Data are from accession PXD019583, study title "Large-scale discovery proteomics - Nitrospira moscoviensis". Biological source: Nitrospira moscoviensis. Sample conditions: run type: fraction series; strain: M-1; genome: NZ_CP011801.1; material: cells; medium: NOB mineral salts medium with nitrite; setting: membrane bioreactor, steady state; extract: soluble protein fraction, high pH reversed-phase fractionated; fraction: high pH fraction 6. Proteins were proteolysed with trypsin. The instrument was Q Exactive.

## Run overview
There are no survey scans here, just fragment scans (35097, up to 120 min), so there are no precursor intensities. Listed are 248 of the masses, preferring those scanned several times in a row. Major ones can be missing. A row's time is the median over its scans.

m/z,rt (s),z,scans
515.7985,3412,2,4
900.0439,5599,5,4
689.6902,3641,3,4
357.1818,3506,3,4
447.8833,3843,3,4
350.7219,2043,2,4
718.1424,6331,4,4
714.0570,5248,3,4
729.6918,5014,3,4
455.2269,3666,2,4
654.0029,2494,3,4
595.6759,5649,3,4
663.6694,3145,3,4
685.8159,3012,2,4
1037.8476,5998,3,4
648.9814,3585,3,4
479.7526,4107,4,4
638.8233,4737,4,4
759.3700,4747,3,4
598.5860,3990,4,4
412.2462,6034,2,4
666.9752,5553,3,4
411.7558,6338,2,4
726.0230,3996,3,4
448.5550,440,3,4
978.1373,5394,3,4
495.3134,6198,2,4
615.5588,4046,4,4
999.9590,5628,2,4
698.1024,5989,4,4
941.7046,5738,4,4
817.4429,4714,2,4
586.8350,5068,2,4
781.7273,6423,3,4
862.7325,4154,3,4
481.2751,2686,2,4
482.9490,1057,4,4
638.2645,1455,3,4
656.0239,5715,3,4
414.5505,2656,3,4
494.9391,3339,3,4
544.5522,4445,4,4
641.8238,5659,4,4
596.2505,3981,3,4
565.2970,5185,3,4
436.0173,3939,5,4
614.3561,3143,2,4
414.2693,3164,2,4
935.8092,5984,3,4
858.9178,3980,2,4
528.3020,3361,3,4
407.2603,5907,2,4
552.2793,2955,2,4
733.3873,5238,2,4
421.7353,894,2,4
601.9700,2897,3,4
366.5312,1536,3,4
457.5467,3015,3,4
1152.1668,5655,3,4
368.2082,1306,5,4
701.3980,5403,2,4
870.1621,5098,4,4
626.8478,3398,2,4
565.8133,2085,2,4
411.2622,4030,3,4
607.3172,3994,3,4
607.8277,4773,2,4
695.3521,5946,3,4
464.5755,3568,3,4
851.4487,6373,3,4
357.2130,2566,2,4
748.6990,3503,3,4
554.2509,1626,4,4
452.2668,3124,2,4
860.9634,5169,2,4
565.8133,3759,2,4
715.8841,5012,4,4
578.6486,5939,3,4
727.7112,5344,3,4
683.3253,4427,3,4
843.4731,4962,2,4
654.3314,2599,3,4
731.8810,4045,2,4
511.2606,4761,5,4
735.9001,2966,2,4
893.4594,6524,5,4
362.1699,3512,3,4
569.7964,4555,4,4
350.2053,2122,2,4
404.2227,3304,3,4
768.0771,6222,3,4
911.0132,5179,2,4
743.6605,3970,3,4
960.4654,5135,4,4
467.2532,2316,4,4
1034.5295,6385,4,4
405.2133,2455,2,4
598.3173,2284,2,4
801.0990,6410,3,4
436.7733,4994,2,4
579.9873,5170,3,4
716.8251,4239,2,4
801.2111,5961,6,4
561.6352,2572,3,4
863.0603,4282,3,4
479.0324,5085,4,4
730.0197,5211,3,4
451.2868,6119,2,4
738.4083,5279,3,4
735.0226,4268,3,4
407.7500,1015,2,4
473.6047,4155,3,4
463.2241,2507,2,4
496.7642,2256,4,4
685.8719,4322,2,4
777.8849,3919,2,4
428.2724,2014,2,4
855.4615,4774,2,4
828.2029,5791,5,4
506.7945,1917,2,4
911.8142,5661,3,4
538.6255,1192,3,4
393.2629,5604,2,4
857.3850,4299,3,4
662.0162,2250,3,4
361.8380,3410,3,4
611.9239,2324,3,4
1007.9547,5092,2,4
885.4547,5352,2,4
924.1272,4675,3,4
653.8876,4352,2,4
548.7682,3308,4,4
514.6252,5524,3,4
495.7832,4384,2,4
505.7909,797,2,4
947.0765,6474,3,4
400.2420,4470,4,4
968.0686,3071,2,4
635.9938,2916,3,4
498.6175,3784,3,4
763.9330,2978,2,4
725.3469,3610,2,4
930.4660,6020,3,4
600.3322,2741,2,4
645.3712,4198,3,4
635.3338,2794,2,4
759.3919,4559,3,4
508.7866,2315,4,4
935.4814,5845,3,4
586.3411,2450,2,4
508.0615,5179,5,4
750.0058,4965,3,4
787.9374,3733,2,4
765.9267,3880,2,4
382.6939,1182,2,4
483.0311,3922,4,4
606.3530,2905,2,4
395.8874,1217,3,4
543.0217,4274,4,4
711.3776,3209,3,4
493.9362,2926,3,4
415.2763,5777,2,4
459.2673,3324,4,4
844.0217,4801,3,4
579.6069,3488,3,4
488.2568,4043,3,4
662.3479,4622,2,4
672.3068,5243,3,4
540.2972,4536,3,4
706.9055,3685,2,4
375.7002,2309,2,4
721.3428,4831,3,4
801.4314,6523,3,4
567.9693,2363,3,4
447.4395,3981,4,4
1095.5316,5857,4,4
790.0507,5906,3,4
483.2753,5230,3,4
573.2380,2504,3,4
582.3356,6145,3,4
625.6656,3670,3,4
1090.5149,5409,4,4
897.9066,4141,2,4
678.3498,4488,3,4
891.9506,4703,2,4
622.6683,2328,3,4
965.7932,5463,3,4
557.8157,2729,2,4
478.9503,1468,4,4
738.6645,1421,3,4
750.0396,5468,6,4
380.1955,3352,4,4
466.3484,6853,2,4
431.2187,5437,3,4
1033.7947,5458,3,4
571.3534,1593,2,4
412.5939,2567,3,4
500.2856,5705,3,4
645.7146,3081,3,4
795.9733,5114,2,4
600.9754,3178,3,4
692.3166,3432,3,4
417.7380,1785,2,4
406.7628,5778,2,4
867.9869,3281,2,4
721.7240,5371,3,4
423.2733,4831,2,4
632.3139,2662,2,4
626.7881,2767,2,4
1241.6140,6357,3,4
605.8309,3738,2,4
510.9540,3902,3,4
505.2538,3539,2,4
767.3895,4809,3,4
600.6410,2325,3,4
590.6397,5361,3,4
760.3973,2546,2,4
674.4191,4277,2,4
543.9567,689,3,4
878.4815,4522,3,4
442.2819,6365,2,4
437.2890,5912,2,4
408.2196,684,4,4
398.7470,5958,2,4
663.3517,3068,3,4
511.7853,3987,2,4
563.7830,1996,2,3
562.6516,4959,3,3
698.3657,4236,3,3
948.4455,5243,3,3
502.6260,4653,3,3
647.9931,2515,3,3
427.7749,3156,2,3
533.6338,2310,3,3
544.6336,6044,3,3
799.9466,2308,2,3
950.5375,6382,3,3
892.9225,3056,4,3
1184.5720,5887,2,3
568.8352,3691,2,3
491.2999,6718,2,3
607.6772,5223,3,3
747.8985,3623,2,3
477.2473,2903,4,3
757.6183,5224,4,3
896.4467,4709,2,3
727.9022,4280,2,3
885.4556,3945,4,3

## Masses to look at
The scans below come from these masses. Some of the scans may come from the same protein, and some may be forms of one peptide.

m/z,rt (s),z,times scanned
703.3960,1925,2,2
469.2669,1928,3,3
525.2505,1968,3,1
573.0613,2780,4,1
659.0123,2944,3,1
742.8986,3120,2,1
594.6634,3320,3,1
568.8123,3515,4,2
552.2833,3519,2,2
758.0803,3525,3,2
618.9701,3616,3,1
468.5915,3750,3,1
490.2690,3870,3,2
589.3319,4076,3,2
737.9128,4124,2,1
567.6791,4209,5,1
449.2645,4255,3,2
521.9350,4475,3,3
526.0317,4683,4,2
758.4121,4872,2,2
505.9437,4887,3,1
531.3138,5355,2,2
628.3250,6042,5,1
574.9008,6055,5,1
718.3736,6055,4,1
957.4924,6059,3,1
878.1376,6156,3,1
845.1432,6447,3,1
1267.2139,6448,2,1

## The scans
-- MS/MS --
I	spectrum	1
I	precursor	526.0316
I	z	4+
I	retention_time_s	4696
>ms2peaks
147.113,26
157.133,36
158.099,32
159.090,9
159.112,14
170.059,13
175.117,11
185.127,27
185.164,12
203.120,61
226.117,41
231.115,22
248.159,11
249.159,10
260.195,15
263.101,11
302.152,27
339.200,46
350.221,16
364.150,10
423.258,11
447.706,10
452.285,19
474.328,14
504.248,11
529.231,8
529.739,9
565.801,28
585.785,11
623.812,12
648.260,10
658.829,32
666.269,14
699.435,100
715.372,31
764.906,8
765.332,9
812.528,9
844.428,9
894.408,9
Labelled peaks: [(147.11, "y(1)"), (260.20, "y(2)"), (423.26, "y(3)"), (565.80, "y(9)(2+)"), (658.83, "y(11)(2+)"), (715.37, "y(12)(2+)"), (764.91, "y(13)(2+)"), (231.12, "b(2)"), (302.15, "b(3)"), (203.12, "a(2)")]
Leading candidate: MVALASVLADGVREEHYLK
Match probability: 99%
Probable co-eluting peptide: FDTSTNVLPQLLTK (3+), giving y(2) 248.16, b(2) 263.10, b(3) 364.15, y(4) 474.33, b(6) 666.27, y(6) 699.44, b(7) 765.33

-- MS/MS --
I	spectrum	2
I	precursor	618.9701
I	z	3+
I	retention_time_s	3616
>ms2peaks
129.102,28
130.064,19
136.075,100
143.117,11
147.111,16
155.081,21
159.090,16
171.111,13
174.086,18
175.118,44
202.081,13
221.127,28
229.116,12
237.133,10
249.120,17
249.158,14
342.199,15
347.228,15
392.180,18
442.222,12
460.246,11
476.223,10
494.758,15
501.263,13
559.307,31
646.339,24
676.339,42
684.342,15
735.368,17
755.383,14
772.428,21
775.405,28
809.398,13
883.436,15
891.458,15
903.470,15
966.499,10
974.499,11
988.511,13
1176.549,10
Labelled peaks: [(147.11, "y(1)"), (347.23, "y(3)"), (559.31, "y(5)"), (646.34, "y(6)"), (809.40, "y(7)"), (1176.55, "y(10)"), (202.08, "b(2)"), (883.44, "b(9)"), (442.22, "b(9)(2+)"), (129.10, "y(1)-18"), (174.09, "a(2)"), (136.08, "imm. Y")]
Leading candidate: NSGVLHAGFYYSPDSLK
Match probability: 99%

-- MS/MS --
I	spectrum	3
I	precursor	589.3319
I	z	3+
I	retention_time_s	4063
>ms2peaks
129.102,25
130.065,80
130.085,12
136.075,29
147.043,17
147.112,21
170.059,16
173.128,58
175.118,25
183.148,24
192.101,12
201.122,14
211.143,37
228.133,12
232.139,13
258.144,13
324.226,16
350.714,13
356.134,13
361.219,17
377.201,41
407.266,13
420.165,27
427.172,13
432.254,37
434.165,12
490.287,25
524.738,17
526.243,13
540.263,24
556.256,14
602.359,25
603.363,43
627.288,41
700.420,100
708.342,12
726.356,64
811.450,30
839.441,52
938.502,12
Labelled peaks: [(147.11, "y(1)"), (377.20, "y(3)"), (490.29, "y(4)"), (603.36, "y(5)"), (700.42, "y(6)"), (350.71, "y(6)(2+)"), (201.12, "b(2)"), (556.26, "b(5)"), (627.29, "b(6)"), (726.36, "b(7)"), (839.44, "b(8)"), (938.50, "b(9)"), (129.10, "y(1)-18"), (130.09, "y(1)-17"), (258.14, "y(2)-18"), (811.45, "y(7)-17"), (708.34, "b(7)-18"), (173.13, "a(2)"), (183.15, "internal PL-28"), (211.14, "internal PL"), (228.13, "internal VQ"), (324.23, "internal PLL"), (356.13, "internal SMH"), (427.17, "internal SMHA")]
Leading candidate: SLSMHAVLVQPLLTEK
Match probability: 99%

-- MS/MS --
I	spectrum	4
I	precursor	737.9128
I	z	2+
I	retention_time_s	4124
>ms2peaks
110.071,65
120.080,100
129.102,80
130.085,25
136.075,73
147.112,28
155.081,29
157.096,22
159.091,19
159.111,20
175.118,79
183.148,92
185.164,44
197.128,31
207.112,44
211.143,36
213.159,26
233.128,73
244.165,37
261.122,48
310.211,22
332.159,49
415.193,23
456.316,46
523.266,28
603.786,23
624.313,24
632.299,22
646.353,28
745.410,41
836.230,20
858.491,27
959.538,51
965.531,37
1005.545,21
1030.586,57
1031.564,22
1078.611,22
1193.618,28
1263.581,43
Labelled peaks: [(175.12, "y(1)"), (646.35, "y(5)"), (745.41, "y(6)"), (858.49, "y(7)"), (959.54, "y(8)"), (1030.59, "y(9)"), (1193.62, "y(10)"), (332.16, "internal APY"), (136.08, "imm. Y")]
Leading candidate: LAPYATLVLQTER
Match probability: 99%

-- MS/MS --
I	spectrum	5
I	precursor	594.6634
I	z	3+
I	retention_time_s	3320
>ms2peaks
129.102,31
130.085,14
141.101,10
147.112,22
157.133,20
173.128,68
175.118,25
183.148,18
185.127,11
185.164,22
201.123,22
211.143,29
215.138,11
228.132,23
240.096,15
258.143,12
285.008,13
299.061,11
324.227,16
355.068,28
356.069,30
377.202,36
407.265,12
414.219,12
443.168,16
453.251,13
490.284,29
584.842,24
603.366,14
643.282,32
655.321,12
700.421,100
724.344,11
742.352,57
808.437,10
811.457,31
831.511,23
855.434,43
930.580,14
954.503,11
Against scan 3, the neutral mass is about 15.99 Da heavier. Shared peaks include scan 3's b(2), y(1), y(3), y(4), y(5) and y(6). Moved by the same mass: scan 3's b(6) to 643.28, b(7) to 742.35, b(8) to 855.43, b(9) to 954.50.
Labelled peaks: [(147.11, "y(1)"), (377.20, "y(3)"), (490.28, "y(4)"), (603.37, "y(5)"), (700.42, "y(6)"), (201.12, "b(2)"), (643.28, "b(6)"), (742.35, "b(7)"), (855.43, "b(8)"), (954.50, "b(9)"), (129.10, "y(1)-18"), (130.09, "y(1)-17"), (258.14, "y(2)-18"), (811.46, "y(7)-17"), (724.34, "b(7)-18"), (173.13, "a(2)"), (183.15, "internal PL-28"), (211.14, "internal PL"), (215.14, "internal LT"), (228.13, "internal VQ"), (324.23, "internal PLL"), (443.17, "internal SM(ox)HA")]
Leading candidate: SLSM(ox)HAVLVQPLLTEK
Match probability: 99%

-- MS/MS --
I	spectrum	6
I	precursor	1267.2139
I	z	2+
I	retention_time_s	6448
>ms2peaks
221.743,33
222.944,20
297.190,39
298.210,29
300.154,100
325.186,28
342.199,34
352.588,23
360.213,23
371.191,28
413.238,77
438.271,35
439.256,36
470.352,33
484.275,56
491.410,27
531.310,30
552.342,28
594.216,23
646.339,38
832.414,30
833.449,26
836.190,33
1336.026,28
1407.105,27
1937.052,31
Labelled peaks: [(531.31, "y(5)"), (646.34, "y(6)"), (832.41, "y(7)"), (1937.05, "y(18)"), (300.15, "b(3)"), (413.24, "b(4)"), (298.21, "internal LLA"), (325.19, "internal PAGV"), (342.20, "internal LDL"), (438.27, "internal PAGVI")]
Leading candidate: ALDLLAPAGVILIDNVLWN(deam)GDVLK
Match probability: 90%

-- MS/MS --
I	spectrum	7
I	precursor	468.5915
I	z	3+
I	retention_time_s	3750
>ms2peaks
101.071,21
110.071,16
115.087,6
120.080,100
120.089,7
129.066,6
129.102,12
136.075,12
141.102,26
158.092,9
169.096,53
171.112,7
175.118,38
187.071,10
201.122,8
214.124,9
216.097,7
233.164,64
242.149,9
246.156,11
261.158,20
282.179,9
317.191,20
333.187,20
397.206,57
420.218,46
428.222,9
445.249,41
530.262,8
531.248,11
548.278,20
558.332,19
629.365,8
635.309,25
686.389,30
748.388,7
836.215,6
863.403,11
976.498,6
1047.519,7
Labelled peaks: [(175.12, "y(1)"), (246.16, "y(2)"), (317.19, "y(3)"), (445.25, "y(4)"), (558.33, "y(5)"), (629.37, "y(6)"), (686.39, "y(7)"), (261.16, "b(2)"), (158.09, "y(1)-17"), (428.22, "y(4)-17"), (530.26, "b(5)-18"), (233.16, "a(2)"), (129.07, "internal GA"), (171.11, "internal GI"), (187.07, "internal GE"), (242.15, "internal LQ"), (101.07, "imm. Q"), (120.08, "imm. F")]
Leading candidate: FLTGEGIGALQAAR
Match probability: 99%
Probable co-eluting peptide: IFPAIDISQSGTR (3+), giving y(3) 333.19, y(4) 420.22, y(5) 548.28, y(6) 635.31, y(7) 748.39, y(9) 976.50

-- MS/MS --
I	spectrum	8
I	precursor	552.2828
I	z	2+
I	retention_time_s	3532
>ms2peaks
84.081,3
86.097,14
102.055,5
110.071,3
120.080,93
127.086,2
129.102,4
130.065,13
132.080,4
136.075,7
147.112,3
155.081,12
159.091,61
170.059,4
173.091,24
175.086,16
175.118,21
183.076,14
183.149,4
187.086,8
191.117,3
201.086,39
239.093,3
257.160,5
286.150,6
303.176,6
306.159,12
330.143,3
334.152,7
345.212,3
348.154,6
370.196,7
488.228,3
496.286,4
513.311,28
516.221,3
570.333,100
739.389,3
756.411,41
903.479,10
Labelled peaks: [(175.12, "y(1)"), (303.18, "y(2)"), (513.31, "y(4)"), (257.16, "y(4)(2+)"), (570.33, "y(5)"), (756.41, "y(6)"), (903.48, "y(7)"), (201.09, "b(2)"), (348.15, "b(3)"), (286.15, "y(2)-17"), (496.29, "y(4)-17"), (739.39, "y(6)-17"), (370.20, "y(6)-17(2+)"), (183.08, "b(2)-18"), (330.14, "b(3)-18"), (516.22, "b(4)-18"), (102.06, "a(1)"), (173.09, "a(2)"), (127.09, "internal GP-28"), (155.08, "internal GP"), (306.16, "internal FW-28"), (334.15, "internal FW"), (488.23, "internal FWGP"), (86.10, "imm. L/I"), (120.08, "imm. F"), (159.09, "imm. W")]
Leading candidate: EAFWGPIQR
Match probability: 99%

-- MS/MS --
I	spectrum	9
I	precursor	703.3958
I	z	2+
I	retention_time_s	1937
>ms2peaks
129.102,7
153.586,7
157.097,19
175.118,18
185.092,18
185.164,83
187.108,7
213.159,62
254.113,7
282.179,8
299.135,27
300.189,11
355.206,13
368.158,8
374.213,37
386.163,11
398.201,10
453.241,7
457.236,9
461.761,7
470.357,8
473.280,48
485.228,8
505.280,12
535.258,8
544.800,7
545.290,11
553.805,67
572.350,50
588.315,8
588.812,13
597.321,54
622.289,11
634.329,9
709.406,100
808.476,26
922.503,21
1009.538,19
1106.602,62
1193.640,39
Labelled peaks: [(175.12, "y(1)"), (374.21, "y(4)"), (473.28, "y(5)"), (572.35, "y(6)"), (709.41, "y(7)"), (355.21, "y(7)(2+)"), (808.48, "y(8)"), (461.76, "y(9)(2+)"), (1009.54, "y(10)"), (505.28, "y(10)(2+)"), (1106.60, "y(11)"), (553.81, "y(11)(2+)"), (1193.64, "y(12)"), (597.32, "y(12)(2+)"), (213.16, "b(2)"), (300.19, "b(3)"), (544.80, "y(11)-18(2+)"), (545.29, "y(11)-17(2+)"), (588.32, "y(12)-18(2+)"), (588.81, "y(12)-17(2+)"), (282.18, "b(3)-18"), (185.16, "a(2)"), (129.10, "internal VG-28"), (157.10, "internal VG"), (185.09, "internal SP"), (187.11, "internal VS"), (299.14, "internal PSN"), (386.16, "internal SPSN"), (398.20, "internal PSNV"), (535.26, "internal PSNVH"), (634.33, "internal PSNVHV")]
Leading candidate: LVSPSNVHVVGAAR
Match probability: 99%

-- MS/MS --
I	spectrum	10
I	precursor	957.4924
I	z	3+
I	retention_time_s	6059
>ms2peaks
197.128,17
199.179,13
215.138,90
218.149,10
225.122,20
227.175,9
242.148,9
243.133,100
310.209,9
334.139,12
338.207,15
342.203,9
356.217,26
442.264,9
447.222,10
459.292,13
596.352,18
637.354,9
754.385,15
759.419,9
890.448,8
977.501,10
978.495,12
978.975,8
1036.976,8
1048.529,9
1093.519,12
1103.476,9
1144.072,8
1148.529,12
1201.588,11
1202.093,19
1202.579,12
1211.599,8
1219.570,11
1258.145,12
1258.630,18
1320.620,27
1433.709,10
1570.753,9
Labelled peaks: [(218.15, "y(2)"), (459.29, "y(4)"), (596.35, "y(5)"), (759.42, "y(6)"), (890.45, "y(7)"), (1148.53, "y(9)"), (1219.57, "y(10)"), (1320.62, "y(11)"), (1433.71, "y(12)"), (1570.75, "y(13)"), (978.50, "y(16)(2+)"), (1144.07, "y(19)(2+)"), (1201.59, "y(20)(2+)"), (1258.15, "y(21)(2+)"), (243.13, "b(2)"), (356.22, "b(3)"), (442.26, "y(4)-17"), (225.12, "b(2)-18"), (338.21, "b(3)-18"), (637.35, "b(6)-18"), (215.14, "a(2)"), (199.18, "internal LI-28"), (227.18, "internal LI"), (242.15, "internal QL"), (334.14, "internal DAF"), (342.20, "internal ILD"), (447.22, "internal LDAF"), (1202.09, "y(20)(2+) M+1")]
Leading candidate: ELILDAFLKQEHITAEEMYHQLAK
Match probability: 99%

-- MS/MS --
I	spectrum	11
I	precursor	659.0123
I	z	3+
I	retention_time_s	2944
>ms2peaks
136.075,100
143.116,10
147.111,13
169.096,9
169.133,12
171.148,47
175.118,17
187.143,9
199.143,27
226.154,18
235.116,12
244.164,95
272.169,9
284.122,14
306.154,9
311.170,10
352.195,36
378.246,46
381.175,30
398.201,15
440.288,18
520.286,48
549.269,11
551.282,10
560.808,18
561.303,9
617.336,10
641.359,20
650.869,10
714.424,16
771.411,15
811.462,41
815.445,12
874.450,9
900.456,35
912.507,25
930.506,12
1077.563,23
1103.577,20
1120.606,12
Labelled peaks: [(147.11, "y(1)"), (244.16, "y(2)"), (440.29, "y(4)"), (641.36, "y(6)"), (811.46, "y(8)"), (912.51, "y(9)"), (352.20, "b(3)"), (520.29, "b(5)"), (617.34, "b(6)"), (771.41, "b(8)"), (900.46, "b(9)"), (226.15, "y(2)-18"), (187.14, "a(2)"), (169.10, "internal PA"), (235.12, "internal HP"), (284.12, "internal PGE"), (306.15, "internal HPA"), (311.17, "internal NPV"), (381.18, "internal PPGE"), (398.20, "internal SNPV"), (136.08, "imm. Y")]
Leading candidate: TIHPAPPGEYTGLSNPVPK
Match probability: 99%

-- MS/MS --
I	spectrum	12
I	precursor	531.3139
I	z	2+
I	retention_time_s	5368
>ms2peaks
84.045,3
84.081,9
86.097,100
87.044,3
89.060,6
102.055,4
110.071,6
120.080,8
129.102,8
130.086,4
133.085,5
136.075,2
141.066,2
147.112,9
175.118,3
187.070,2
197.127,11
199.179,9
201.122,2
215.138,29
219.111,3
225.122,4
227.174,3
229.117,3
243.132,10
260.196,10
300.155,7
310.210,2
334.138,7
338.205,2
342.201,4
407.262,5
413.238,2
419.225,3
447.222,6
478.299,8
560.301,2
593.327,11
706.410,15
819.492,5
Labelled peaks: [(147.11, "y(1)"), (260.20, "y(2)"), (407.26, "y(3)"), (478.30, "y(4)"), (593.33, "y(5)"), (706.41, "y(6)"), (819.49, "y(7)"), (243.13, "b(2)"), (129.10, "y(1)-18"), (130.09, "y(1)-17"), (225.12, "b(2)-18"), (338.21, "b(3)-18"), (102.06, "a(1)"), (215.14, "a(2)"), (187.07, "internal DA"), (199.18, "internal LI-28"), (201.12, "internal LD-28"), (219.11, "internal AF"), (227.17, "internal LI"), (229.12, "internal LD"), (300.16, "internal LDA"), (334.14, "internal DAF"), (342.20, "internal ILD"), (413.24, "internal ILDA"), (447.22, "internal LDAF"), (84.05, "imm. E-18"), (84.08, "imm. K-17"), (86.10, "imm. L/I"), (120.08, "imm. F")]
Leading candidate: ELILDAFLK
Match probability: 99%

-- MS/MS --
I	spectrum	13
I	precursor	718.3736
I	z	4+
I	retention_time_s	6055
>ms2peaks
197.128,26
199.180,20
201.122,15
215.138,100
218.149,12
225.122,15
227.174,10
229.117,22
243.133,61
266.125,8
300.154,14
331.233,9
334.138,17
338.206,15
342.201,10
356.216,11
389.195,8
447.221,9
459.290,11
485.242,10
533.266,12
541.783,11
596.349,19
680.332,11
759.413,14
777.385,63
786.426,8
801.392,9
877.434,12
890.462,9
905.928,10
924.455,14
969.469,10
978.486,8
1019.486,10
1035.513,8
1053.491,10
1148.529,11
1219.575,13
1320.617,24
Same neutral mass as scan 10, in a different charge state and at about the same time. Shared peaks include that scan's y(4), y(5), y(6), y(7), y(9), y(10), y(11) and y(16)(2+).
Labelled peaks: [(218.15, "y(2)"), (331.23, "y(3)"), (459.29, "y(4)"), (596.35, "y(5)"), (759.41, "y(6)"), (890.46, "y(7)"), (1019.49, "y(8)"), (1148.53, "y(9)"), (1219.58, "y(10)"), (1320.62, "y(11)"), (978.49, "y(16)(2+)"), (801.39, "y(20)(3+)"), (243.13, "b(2)"), (356.22, "b(3)"), (201.12, "y(2)-17"), (905.93, "y(15)-17(2+)"), (969.47, "y(16)-18(2+)"), (225.12, "b(2)-18"), (338.21, "b(3)-18"), (215.14, "a(2)"), (199.18, "internal LI-28"), (227.17, "internal LI"), (229.12, "internal LD"), (266.13, "internal HQ"), (300.15, "internal LDA"), (334.14, "internal DAF"), (342.20, "internal ILD"), (447.22, "internal LDAF")]
Leading candidate: ELILDAFLKQEHITAEEMYHQLAK
Match probability: 99%

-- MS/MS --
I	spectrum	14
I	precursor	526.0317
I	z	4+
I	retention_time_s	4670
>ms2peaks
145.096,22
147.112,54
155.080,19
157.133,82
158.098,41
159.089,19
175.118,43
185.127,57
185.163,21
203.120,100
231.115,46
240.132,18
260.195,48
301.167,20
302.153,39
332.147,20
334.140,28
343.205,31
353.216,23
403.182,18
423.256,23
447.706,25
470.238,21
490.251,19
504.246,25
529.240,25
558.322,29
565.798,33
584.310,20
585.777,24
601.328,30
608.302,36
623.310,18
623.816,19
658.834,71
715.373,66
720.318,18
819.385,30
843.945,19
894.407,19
Same precursor as scan 1 and at about the same time. The peaks in common include that scan's b(2), b(3), y(1), y(2), y(3), y(9)(2+), y(11)(2+) and y(12)(2+).
Labelled peaks: [(147.11, "y(1)"), (260.20, "y(2)"), (423.26, "y(3)"), (565.80, "y(9)(2+)"), (623.31, "y(10)(2+)"), (658.83, "y(11)(2+)"), (715.37, "y(12)(2+)"), (843.95, "y(15)(2+)"), (231.12, "b(2)"), (302.15, "b(3)"), (203.12, "a(2)"), (623.82, "y(10)(2+) M+1")]
Leading candidate: MVALASVLADGVREEHYLK
Match probability: 99%

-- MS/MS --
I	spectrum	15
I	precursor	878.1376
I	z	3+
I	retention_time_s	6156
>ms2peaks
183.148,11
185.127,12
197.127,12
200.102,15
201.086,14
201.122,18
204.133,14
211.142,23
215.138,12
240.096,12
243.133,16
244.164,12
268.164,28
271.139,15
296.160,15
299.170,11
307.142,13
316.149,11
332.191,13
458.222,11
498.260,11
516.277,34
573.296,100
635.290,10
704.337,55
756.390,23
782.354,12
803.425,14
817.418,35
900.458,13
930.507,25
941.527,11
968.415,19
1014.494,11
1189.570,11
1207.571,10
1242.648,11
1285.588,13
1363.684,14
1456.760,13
Labelled peaks: [(204.13, "y(2)"), (332.19, "y(4)"), (516.28, "y(6)"), (573.30, "y(7)"), (704.34, "y(8)"), (817.42, "y(9)"), (930.51, "y(10)"), (458.22, "b(5)"), (900.46, "b(9)"), (498.26, "y(6)-18"), (185.13, "internal AL"), (197.13, "internal TL-18"), (201.12, "internal LS"), (215.14, "internal TL"), (243.13, "internal LE"), (316.15, "internal LSD")]
Leading candidate: AALSDVTLEIEKGEFVLLMGPSGAGK
Match probability: 90%

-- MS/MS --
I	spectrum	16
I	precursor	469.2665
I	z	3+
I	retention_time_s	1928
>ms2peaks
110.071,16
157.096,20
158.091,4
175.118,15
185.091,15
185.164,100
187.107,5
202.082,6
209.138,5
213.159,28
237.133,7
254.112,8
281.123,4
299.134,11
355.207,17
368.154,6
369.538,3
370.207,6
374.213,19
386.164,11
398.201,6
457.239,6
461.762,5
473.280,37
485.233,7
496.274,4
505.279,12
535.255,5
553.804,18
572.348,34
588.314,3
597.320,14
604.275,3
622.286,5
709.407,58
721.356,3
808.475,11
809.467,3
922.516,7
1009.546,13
The same neutral mass as scan 9, at another charge and at about the same time. Recurring here: scan 9's y(7), y(7)(2+), y(8), y(9)(2+), y(10), y(10)(2+), y(11)(2+) and y(12)(2+).
Labelled peaks: [(175.12, "y(1)"), (374.21, "y(4)"), (473.28, "y(5)"), (572.35, "y(6)"), (709.41, "y(7)"), (355.21, "y(7)(2+)"), (808.48, "y(8)"), (922.52, "y(9)"), (461.76, "y(9)(2+)"), (1009.55, "y(10)"), (505.28, "y(10)(2+)"), (553.80, "y(11)(2+)"), (369.54, "y(11)(3+)"), (597.32, "y(12)(2+)"), (213.16, "b(2)"), (158.09, "y(1)-17"), (496.27, "y(10)-18(2+)"), (588.31, "y(12)-18(2+)"), (185.16, "a(2)"), (157.10, "internal VG"), (185.09, "internal SP"), (187.11, "internal VS"), (202.08, "internal SN"), (209.14, "internal VH-28"), (237.13, "internal VH"), (281.12, "internal PSN-18"), (299.13, "internal PSN"), (386.16, "internal SPSN"), (398.20, "internal PSNV"), (110.07, "imm. H")]
Leading candidate: LVSPSNVHVVGAAR
Match probability: 99%

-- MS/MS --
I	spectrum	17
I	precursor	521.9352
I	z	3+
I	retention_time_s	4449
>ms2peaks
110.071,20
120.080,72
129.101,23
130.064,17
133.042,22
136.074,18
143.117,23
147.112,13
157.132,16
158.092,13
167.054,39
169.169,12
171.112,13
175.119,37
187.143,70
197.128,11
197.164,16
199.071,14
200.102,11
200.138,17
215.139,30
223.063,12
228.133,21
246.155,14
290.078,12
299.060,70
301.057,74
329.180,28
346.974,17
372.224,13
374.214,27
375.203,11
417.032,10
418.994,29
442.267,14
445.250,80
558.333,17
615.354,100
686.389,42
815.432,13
Labelled peaks: [(175.12, "y(1)"), (246.16, "y(2)"), (374.21, "y(3)"), (445.25, "y(4)"), (558.33, "y(5)"), (615.35, "y(6)"), (686.39, "y(7)"), (815.43, "y(8)"), (215.14, "b(2)"), (329.18, "b(3)"), (442.27, "b(4)"), (158.09, "y(1)-17"), (197.13, "b(2)-18"), (187.14, "a(2)"), (143.12, "internal GL-28"), (171.11, "internal GL"), (200.10, "internal AQ"), (200.14, "internal LN-28"), (228.13, "internal LN"), (290.08, "internal C(cam)E"), (375.20, "internal NLF"), (120.08, "imm. F"), (133.04, "imm. C(cam)")]
Leading candidate: TLNLFC(cam)EAGLAQAR
Match probability: 99%

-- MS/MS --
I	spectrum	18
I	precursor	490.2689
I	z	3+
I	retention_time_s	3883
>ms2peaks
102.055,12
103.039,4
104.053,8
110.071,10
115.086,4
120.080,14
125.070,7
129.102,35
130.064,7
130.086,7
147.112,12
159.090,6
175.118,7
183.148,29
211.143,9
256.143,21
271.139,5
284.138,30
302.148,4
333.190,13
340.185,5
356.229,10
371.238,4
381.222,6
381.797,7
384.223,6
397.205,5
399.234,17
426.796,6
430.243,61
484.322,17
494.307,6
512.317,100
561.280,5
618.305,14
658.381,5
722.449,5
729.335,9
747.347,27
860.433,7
Labelled peaks: [(147.11, "y(1)"), (333.19, "y(2)"), (430.24, "y(3)"), (561.28, "y(4)"), (618.31, "y(5)"), (747.35, "y(6)"), (860.43, "y(7)"), (399.23, "b(5)"), (512.32, "b(6)"), (722.45, "b(8)"), (129.10, "y(1)-18"), (130.09, "y(1)-17"), (729.34, "y(6)-18"), (381.22, "b(5)-18"), (494.31, "b(6)-18"), (371.24, "a(5)"), (484.32, "a(6)"), (183.15, "internal LP-28"), (211.14, "internal LP"), (256.14, "internal PW-28"), (271.14, "internal GGVG"), (284.14, "internal PW"), (340.19, "internal PIE"), (397.21, "internal PIEG"), (102.06, "imm. E"), (104.05, "imm. M"), (159.09, "imm. W")]
Leading candidate: KGGVGLPIEGMPWK
Match probability: 99%

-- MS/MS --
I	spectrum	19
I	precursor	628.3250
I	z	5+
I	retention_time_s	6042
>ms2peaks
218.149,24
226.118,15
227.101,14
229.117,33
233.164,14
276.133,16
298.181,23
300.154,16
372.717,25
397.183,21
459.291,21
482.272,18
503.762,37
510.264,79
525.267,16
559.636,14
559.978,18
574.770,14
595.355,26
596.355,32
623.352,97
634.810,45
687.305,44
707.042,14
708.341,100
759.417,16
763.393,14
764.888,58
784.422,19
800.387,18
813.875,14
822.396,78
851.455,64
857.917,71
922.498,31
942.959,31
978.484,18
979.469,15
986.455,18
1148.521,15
Compared with scan 13, the neutral mass is about 267.12 Da heavier. The peaks in common include scan 13's y(2), y(4), y(5), y(6), y(9) and y(16)(2+). Shifted by that mass: that scan's b(2) to 510.26 (b(4) here), b(3) to 623.35 (b(5) here).
Labelled peaks: [(218.15, "y(2)"), (459.29, "y(4)"), (596.36, "y(5)"), (759.42, "y(6)"), (1148.52, "y(9)"), (574.77, "y(9)(2+)"), (978.48, "y(16)(2+)"), (397.18, "b(3)"), (510.26, "b(4)"), (623.35, "b(5)"), (851.46, "b(7)"), (922.50, "b(8)"), (784.42, "b(13)(2+)"), (707.04, "b(18)(3+)"), (708.34, "y(12)-18(2+)"), (482.27, "a(4)"), (595.36, "a(5)"), (229.12, "internal LD"), (300.15, "internal LDA")]
Leading candidate: (pyro)-QRELILDAFLKQEHITAEEMYHQLAK
Match probability: 99%

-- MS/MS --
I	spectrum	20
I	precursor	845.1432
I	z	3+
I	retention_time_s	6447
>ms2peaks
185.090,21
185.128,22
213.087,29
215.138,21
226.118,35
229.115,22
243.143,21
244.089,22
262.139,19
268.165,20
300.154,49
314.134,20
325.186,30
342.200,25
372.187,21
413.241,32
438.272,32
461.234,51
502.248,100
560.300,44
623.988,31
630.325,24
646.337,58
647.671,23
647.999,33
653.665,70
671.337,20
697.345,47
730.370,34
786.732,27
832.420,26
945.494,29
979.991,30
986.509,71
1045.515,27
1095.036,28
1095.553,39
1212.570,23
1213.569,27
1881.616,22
Labelled peaks: [(646.34, "y(6)"), (832.42, "y(7)"), (945.49, "y(8)"), (185.13, "b(2)"), (300.15, "b(3)"), (413.24, "b(4)")]
Leading candidate: ALDLLAPAGVILIDNVLWN(deam)GDVLK
Match probability: 35%

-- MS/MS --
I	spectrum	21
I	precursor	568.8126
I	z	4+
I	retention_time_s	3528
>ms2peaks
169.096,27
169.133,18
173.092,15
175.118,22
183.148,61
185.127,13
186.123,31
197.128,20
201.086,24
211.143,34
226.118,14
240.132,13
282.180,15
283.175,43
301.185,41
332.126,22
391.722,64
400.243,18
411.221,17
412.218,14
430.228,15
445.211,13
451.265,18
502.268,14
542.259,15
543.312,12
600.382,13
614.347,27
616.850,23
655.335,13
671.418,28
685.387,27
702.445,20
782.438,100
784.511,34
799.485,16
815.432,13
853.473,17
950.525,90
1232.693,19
Labelled peaks: [(301.19, "y(3)"), (430.23, "y(4)"), (543.31, "y(5)"), (614.35, "y(6)"), (685.39, "y(7)"), (782.44, "y(8)"), (391.72, "y(8)(2+)"), (853.47, "y(9)"), (950.53, "y(10)"), (1232.69, "y(13)"), (616.85, "y(13)(2+)"), (226.12, "b(3)"), (283.18, "y(3)-18"), (412.22, "y(4)-18"), (169.10, "internal PA"), (173.09, "internal AE-28"), (183.15, "internal PL-28"), (185.13, "internal LA"), (186.12, "internal GK"), (201.09, "internal AE"), (211.14, "internal PL"), (240.13, "internal APA"), (282.18, "internal PLA"), (332.13, "internal AEM"), (411.22, "internal PLAE"), (445.21, "internal LAEM"), (451.27, "internal PGKPA"), (502.27, "internal EMLK"), (542.26, "internal PLAEM")]
Leading candidate: AGPLAEMLKEPGKPAPAALEGPK
Match probability: 90%

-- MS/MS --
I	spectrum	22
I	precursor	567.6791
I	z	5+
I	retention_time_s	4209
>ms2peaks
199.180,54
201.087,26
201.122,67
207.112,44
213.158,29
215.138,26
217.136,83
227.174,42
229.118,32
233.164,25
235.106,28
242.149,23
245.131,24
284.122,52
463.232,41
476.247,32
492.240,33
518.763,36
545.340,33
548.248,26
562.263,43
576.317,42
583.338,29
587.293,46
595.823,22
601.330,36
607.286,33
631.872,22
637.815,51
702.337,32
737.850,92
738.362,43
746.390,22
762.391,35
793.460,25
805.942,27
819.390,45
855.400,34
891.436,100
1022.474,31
Labelled peaks: [(518.76, "y(9)(2+)"), (587.29, "y(10)(2+)"), (637.82, "y(11)(2+)"), (702.34, "y(12)(2+)"), (737.85, "y(13)(2+)"), (492.24, "y(13)(3+)"), (819.39, "y(14)(2+)"), (601.33, "b(5)"), (284.12, "internal PAD")]
Leading candidate: MKELVPADLEAYAETHSMSESAIRR
Match probability: 90%

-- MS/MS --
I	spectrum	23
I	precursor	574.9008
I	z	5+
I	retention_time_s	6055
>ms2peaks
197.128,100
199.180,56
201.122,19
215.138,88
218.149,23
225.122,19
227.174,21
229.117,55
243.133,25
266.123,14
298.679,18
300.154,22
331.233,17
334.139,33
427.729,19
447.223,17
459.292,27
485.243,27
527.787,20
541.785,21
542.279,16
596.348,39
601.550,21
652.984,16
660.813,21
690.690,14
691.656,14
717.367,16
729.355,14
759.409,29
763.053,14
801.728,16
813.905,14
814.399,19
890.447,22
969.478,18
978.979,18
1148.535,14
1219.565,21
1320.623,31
The same neutral mass as scan 13, in a different charge state and at about the same time. Shared peaks include scan 13's y(3), y(4), y(5), y(6), y(7), y(9), y(10) and y(11).
Labelled peaks: [(218.15, "y(2)"), (331.23, "y(3)"), (459.29, "y(4)"), (596.35, "y(5)"), (298.68, "y(5)(2+)"), (759.41, "y(6)"), (890.45, "y(7)"), (1148.54, "y(9)"), (1219.57, "y(10)"), (1320.62, "y(11)"), (660.81, "y(11)(2+)"), (763.05, "y(19)(3+)"), (243.13, "b(2)"), (201.12, "y(2)-17"), (969.48, "y(16)-18(2+)"), (225.12, "b(2)-18"), (215.14, "a(2)"), (199.18, "internal LI-28"), (227.17, "internal LI"), (229.12, "internal LD"), (266.12, "internal HQ"), (300.15, "internal LDA"), (334.14, "internal DAF"), (447.22, "internal LDAF")]
Leading candidate: ELILDAFLKQEHITAEEMYHQLAK
Match probability: 99%

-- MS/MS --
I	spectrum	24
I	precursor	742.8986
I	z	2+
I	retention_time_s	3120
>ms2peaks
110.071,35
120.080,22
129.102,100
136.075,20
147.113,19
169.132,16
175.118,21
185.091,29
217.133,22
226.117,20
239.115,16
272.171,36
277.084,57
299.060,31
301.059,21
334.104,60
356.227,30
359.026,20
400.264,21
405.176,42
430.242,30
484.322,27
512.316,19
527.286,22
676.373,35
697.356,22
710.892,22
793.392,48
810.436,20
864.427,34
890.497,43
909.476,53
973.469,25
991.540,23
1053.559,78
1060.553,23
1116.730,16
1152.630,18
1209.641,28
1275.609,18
Against scan 18, this peptide measures about 16.00 Da heavier. Shared peaks include that scan's b(6), y(1) and y(3).
Labelled peaks: [(147.11, "y(1)"), (430.24, "y(3)"), (973.47, "y(8)"), (512.32, "b(6)"), (1152.63, "b(12)"), (129.10, "y(1)-18"), (909.48, "y(8)-64"), (226.12, "b(3)-17"), (890.50, "b(10)-18"), (484.32, "a(6)")]
Leading candidate: KGGVGLPIEGM(ox)PWK
Match probability: 90%

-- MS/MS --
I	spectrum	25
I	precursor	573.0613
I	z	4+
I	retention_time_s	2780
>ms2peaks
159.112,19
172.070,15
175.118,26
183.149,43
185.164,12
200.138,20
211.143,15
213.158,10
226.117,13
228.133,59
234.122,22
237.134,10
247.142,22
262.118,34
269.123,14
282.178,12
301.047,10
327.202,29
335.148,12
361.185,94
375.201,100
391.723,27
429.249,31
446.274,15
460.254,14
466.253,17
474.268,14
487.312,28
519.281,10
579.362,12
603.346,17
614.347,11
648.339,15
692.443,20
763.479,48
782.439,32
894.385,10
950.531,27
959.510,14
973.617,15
Labelled peaks: [(614.35, "y(6)"), (782.44, "y(8)"), (391.72, "y(8)(2+)"), (950.53, "y(10)"), (226.12, "b(3)")]
Leading candidate: AGPLAEM(ox)LKEPGKPAPAALEGPK via the M+1 peak
Match probability: 55%
Competing matches: AGPLAEMLKEP(ox)GKPAPAALEGPK via the M+1 peak (prob. 5%)

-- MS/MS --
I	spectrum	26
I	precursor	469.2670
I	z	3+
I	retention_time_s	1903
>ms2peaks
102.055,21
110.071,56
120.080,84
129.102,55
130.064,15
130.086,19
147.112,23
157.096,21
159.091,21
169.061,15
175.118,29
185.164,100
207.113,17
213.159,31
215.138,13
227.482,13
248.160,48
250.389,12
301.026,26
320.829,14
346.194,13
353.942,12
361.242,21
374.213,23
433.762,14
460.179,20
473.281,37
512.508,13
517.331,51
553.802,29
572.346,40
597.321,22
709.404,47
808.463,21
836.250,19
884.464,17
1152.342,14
Same precursor as scan 16 and at about the same time. Recurring here: scan 16's b(2), y(1), y(4), y(5), y(6), y(7), y(11)(2+) and y(12)(2+).
Labelled peaks: [(175.12, "y(1)"), (374.21, "y(4)"), (473.28, "y(5)"), (572.35, "y(6)"), (709.40, "y(7)"), (553.80, "y(11)(2+)"), (597.32, "y(12)(2+)"), (213.16, "b(2)"), (185.16, "a(2)"), (129.10, "internal VG-28"), (157.10, "internal VG"), (110.07, "imm. H")]
Leading candidate: LVSPSNVHVVGAAR
Match probability: 99%

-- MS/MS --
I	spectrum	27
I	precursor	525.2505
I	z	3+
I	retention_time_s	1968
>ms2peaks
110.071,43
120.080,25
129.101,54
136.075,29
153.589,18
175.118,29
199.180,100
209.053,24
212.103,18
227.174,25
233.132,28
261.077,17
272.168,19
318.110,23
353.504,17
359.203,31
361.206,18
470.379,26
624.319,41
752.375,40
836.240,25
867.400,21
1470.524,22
Labelled peaks: [(175.12, "y(1)"), (272.17, "y(2)"), (359.20, "y(3)"), (624.32, "y(5)"), (752.38, "y(7)"), (867.40, "y(8)"), (227.17, "b(2)"), (199.18, "a(2)"), (318.11, "internal MGE"), (110.07, "imm. H"), (136.08, "imm. Y")]
Leading candidate: IIMGEYDGAHQSPR
Match probability: 99%

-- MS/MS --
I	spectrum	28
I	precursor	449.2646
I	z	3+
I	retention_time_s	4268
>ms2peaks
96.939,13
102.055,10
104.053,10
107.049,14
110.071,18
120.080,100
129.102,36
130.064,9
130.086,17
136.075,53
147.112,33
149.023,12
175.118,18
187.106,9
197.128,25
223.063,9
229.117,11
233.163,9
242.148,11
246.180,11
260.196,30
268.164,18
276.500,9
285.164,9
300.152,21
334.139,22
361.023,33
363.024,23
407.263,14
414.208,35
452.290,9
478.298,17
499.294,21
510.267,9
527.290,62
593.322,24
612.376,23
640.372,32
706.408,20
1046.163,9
Against scan 12, the neutral mass is about 284.16 Da heavier. Recurring here: scan 12's y(1), y(2), y(3), y(4), y(5) and y(6). Shifted by that mass: scan 12's b(2) to 527.29 (b(4) here).
Labelled peaks: [(147.11, "y(1)"), (260.20, "y(2)"), (407.26, "y(3)"), (478.30, "y(4)"), (593.32, "y(5)"), (706.41, "y(6)"), (285.16, "b(2)"), (414.21, "b(3)"), (527.29, "b(4)"), (640.37, "b(5)"), (129.10, "y(1)-18"), (130.09, "y(1)-17"), (510.27, "b(4)-17"), (499.29, "a(4)"), (612.38, "a(5)"), (229.12, "internal LD"), (300.15, "internal LDA"), (334.14, "internal DAF"), (102.06, "imm. E"), (120.08, "imm. F")]
Leading candidate: QRELILDAFLK
Match probability: 99%

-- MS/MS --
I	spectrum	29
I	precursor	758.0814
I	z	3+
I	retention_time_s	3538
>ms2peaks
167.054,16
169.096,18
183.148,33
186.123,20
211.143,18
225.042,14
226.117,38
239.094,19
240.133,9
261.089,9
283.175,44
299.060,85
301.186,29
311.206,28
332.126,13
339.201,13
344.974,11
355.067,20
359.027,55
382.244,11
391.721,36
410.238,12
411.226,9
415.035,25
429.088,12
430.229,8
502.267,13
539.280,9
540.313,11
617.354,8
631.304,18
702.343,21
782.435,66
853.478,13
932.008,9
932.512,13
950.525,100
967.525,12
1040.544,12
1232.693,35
The same neutral mass as scan 21, in a different charge state and at about the same time. Shared peaks include scan 21's b(3), y(3), y(4), y(8), y(8)(2+), y(9), y(10) and y(13).
Labelled peaks: [(301.19, "y(3)"), (430.23, "y(4)"), (782.44, "y(8)"), (391.72, "y(8)(2+)"), (853.48, "y(9)"), (950.53, "y(10)"), (1232.69, "y(13)"), (932.01, "y(18)(2+)"), (967.53, "y(19)(2+)"), (226.12, "b(3)"), (339.20, "b(4)"), (410.24, "b(5)"), (539.28, "b(6)"), (1040.54, "b(10)"), (283.18, "y(3)-18"), (932.51, "y(10)-18"), (311.21, "a(4)"), (382.24, "a(5)"), (169.10, "internal PA"), (183.15, "internal PL-28"), (186.12, "internal GK"), (211.14, "internal PL"), (240.13, "internal APA"), (261.09, "internal EM"), (332.13, "internal AEM"), (502.27, "internal EMLK")]
Leading candidate: AGPLAEMLKEPGKPAPAALEGPK
Match probability: 90%

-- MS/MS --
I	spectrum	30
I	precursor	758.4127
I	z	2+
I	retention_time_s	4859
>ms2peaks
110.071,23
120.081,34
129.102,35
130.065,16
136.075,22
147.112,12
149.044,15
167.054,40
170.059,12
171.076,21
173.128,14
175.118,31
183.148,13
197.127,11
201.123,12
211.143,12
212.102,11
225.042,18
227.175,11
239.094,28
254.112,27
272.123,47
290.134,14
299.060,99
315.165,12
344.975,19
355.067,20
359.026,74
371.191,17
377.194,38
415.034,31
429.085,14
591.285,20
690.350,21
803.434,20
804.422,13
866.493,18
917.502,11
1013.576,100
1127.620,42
Labelled peaks: [(175.12, "y(1)"), (377.19, "y(3)"), (591.29, "y(5)"), (690.35, "y(6)"), (803.43, "y(7)"), (1013.58, "y(9)"), (1127.62, "y(10)"), (290.13, "b(3)"), (171.08, "b(2)-18"), (272.12, "b(3)-18"), (371.19, "b(4)-18"), (315.17, "internal TVN")]
Leading candidate: TSTVNPLLVVDAMR
Match probability: 99%

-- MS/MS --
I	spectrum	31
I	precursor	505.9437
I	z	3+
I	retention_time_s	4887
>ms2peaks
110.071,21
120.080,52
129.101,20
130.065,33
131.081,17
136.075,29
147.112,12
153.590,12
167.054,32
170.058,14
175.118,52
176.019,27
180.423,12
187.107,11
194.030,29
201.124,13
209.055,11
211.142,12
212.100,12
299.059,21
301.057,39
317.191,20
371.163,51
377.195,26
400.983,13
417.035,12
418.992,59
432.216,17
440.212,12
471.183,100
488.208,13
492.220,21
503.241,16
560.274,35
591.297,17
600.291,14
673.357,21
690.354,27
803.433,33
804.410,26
The same neutral mass as scan 30, at another charge and at about the same time. Recurring here: that scan's y(1), y(3), y(5), y(6) and y(7).
Labelled peaks: [(175.12, "y(1)"), (377.20, "y(3)"), (492.22, "y(4)"), (591.30, "y(5)"), (690.35, "y(6)"), (803.43, "y(7)"), (503.24, "b(5)"), (600.29, "b(6)")]
Leading candidate: TSTVNPLLVVDAMR
Match probability: 99%

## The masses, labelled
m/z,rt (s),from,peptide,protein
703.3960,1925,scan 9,LVSPSNVHVVGAAR,FlgO domain-containing protein (A0A0K2G9I6)
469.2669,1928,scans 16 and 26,LVSPSNVHVVGAAR,FlgO domain-containing protein (A0A0K2G9I6)
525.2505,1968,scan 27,IIMGEYDGAHQSPR,Putative Cytochrome c (A0A0K2G8B3)
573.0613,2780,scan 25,AGPLAEM(ox)LKEPGKPAPAALEGPK via the M+1 peak (uncertain),"FlgO domain-containing protein (A0A0K2G9I6), if the peptide is right"
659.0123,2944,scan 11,TIHPAPPGEYTGLSNPVPK,Putative Cytochrome c (A0A0K2G8B3)
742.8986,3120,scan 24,KGGVGLPIEGM(ox)PWK,Putative Cytochrome c (A0A0K2G8B3)
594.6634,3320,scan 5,SLSM(ox)HAVLVQPLLTEK,rplW
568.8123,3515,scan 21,AGPLAEMLKEPGKPAPAALEGPK,FlgO domain-containing protein (A0A0K2G9I6)
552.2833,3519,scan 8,EAFWGPIQR,Putative Cytochrome c (A0A0K2G8B3)
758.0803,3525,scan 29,AGPLAEMLKEPGKPAPAALEGPK,FlgO domain-containing protein (A0A0K2G9I6)
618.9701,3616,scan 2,NSGVLHAGFYYSPDSLK,L-2-hydroxyglutarate oxidase (A0A0K2GFH2)
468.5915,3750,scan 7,FLTGEGIGALQAAR,Putative Cytochrome c (A0A0K2G8B3)
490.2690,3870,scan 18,KGGVGLPIEGMPWK,Putative Cytochrome c (A0A0K2G8B3)
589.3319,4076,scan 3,SLSMHAVLVQPLLTEK,rplW
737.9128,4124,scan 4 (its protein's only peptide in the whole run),LAPYATLVLQTER,PAS domain S-box protein (A0A0K2GAA4) (rests on one peptide)
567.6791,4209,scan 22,MKELVPADLEAYAETHSMSESAIRR,mdmC
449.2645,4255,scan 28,QRELILDAFLK,fur
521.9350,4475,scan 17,TLNLFC(cam)EAGLAQAR,fur
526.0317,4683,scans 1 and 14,MVALASVLADGVREEHYLK,L-2-hydroxyglutarate oxidase (A0A0K2GFH2)
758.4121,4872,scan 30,TSTVNPLLVVDAMR,L-2-hydroxyglutarate oxidase (A0A0K2GFH2)
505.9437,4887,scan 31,TSTVNPLLVVDAMR,L-2-hydroxyglutarate oxidase (A0A0K2GFH2)
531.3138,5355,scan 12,ELILDAFLK,fur
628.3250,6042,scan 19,(pyro)-QRELILDAFLKQEHITAEEMYHQLAK,fur
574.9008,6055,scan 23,ELILDAFLKQEHITAEEMYHQLAK,fur
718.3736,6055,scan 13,ELILDAFLKQEHITAEEMYHQLAK,fur
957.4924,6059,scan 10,ELILDAFLKQEHITAEEMYHQLAK,fur
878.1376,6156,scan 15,AALSDVTLEIEKGEFVLLMGPSGAGK,ftsE
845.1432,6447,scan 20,ALDLLAPAGVILIDNVLWN(deam)GDVLK (only a guess),"mdmC, if the peptide is right"
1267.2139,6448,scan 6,ALDLLAPAGVILIDNVLWN(deam)GDVLK,mdmC

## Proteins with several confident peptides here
- Scans 1, 2, 14, 30 and 31: 3 peptides of L-2-hydroxyglutarate oxidase (NITMOv2_3317, A0A0K2GFH2). These scans cover residues 48-64, 145-158 and 321-339 of its 399 residues.
- Scans 6 and 22: 2 peptides of O-methyltransferase MdmC (mdmC, A0A0K2G8R7). These scans cover residues 1-25 and 149-172 of its 213 residues. Scan 20 may belong here too.
- Scans 7, 8, 11, 18, 24 and 27: 5 peptides of Putative Cytochrome c (NITMOv2_0739, A0A0K2G8B3). These scans cover residues 60-82, 113-131, 192-205 and 223-236 of its 239 residues.
- Scans 9, 16, 21, 26 and 29: 2 peptides of FlgO domain-containing protein (NITMOv2_1088, A0A0K2G9I6). These scans cover residues 144-157 and 163-185 of its 322 residues. Scan 25 may belong here too.
- Scans 10, 12, 13, 17, 19, 23 and 28: 5 peptides of Ferric uptake regulation protein (fur, A0A0K2G8T7). These scans cover residues 25-50 and 63-76 of its 143 residues.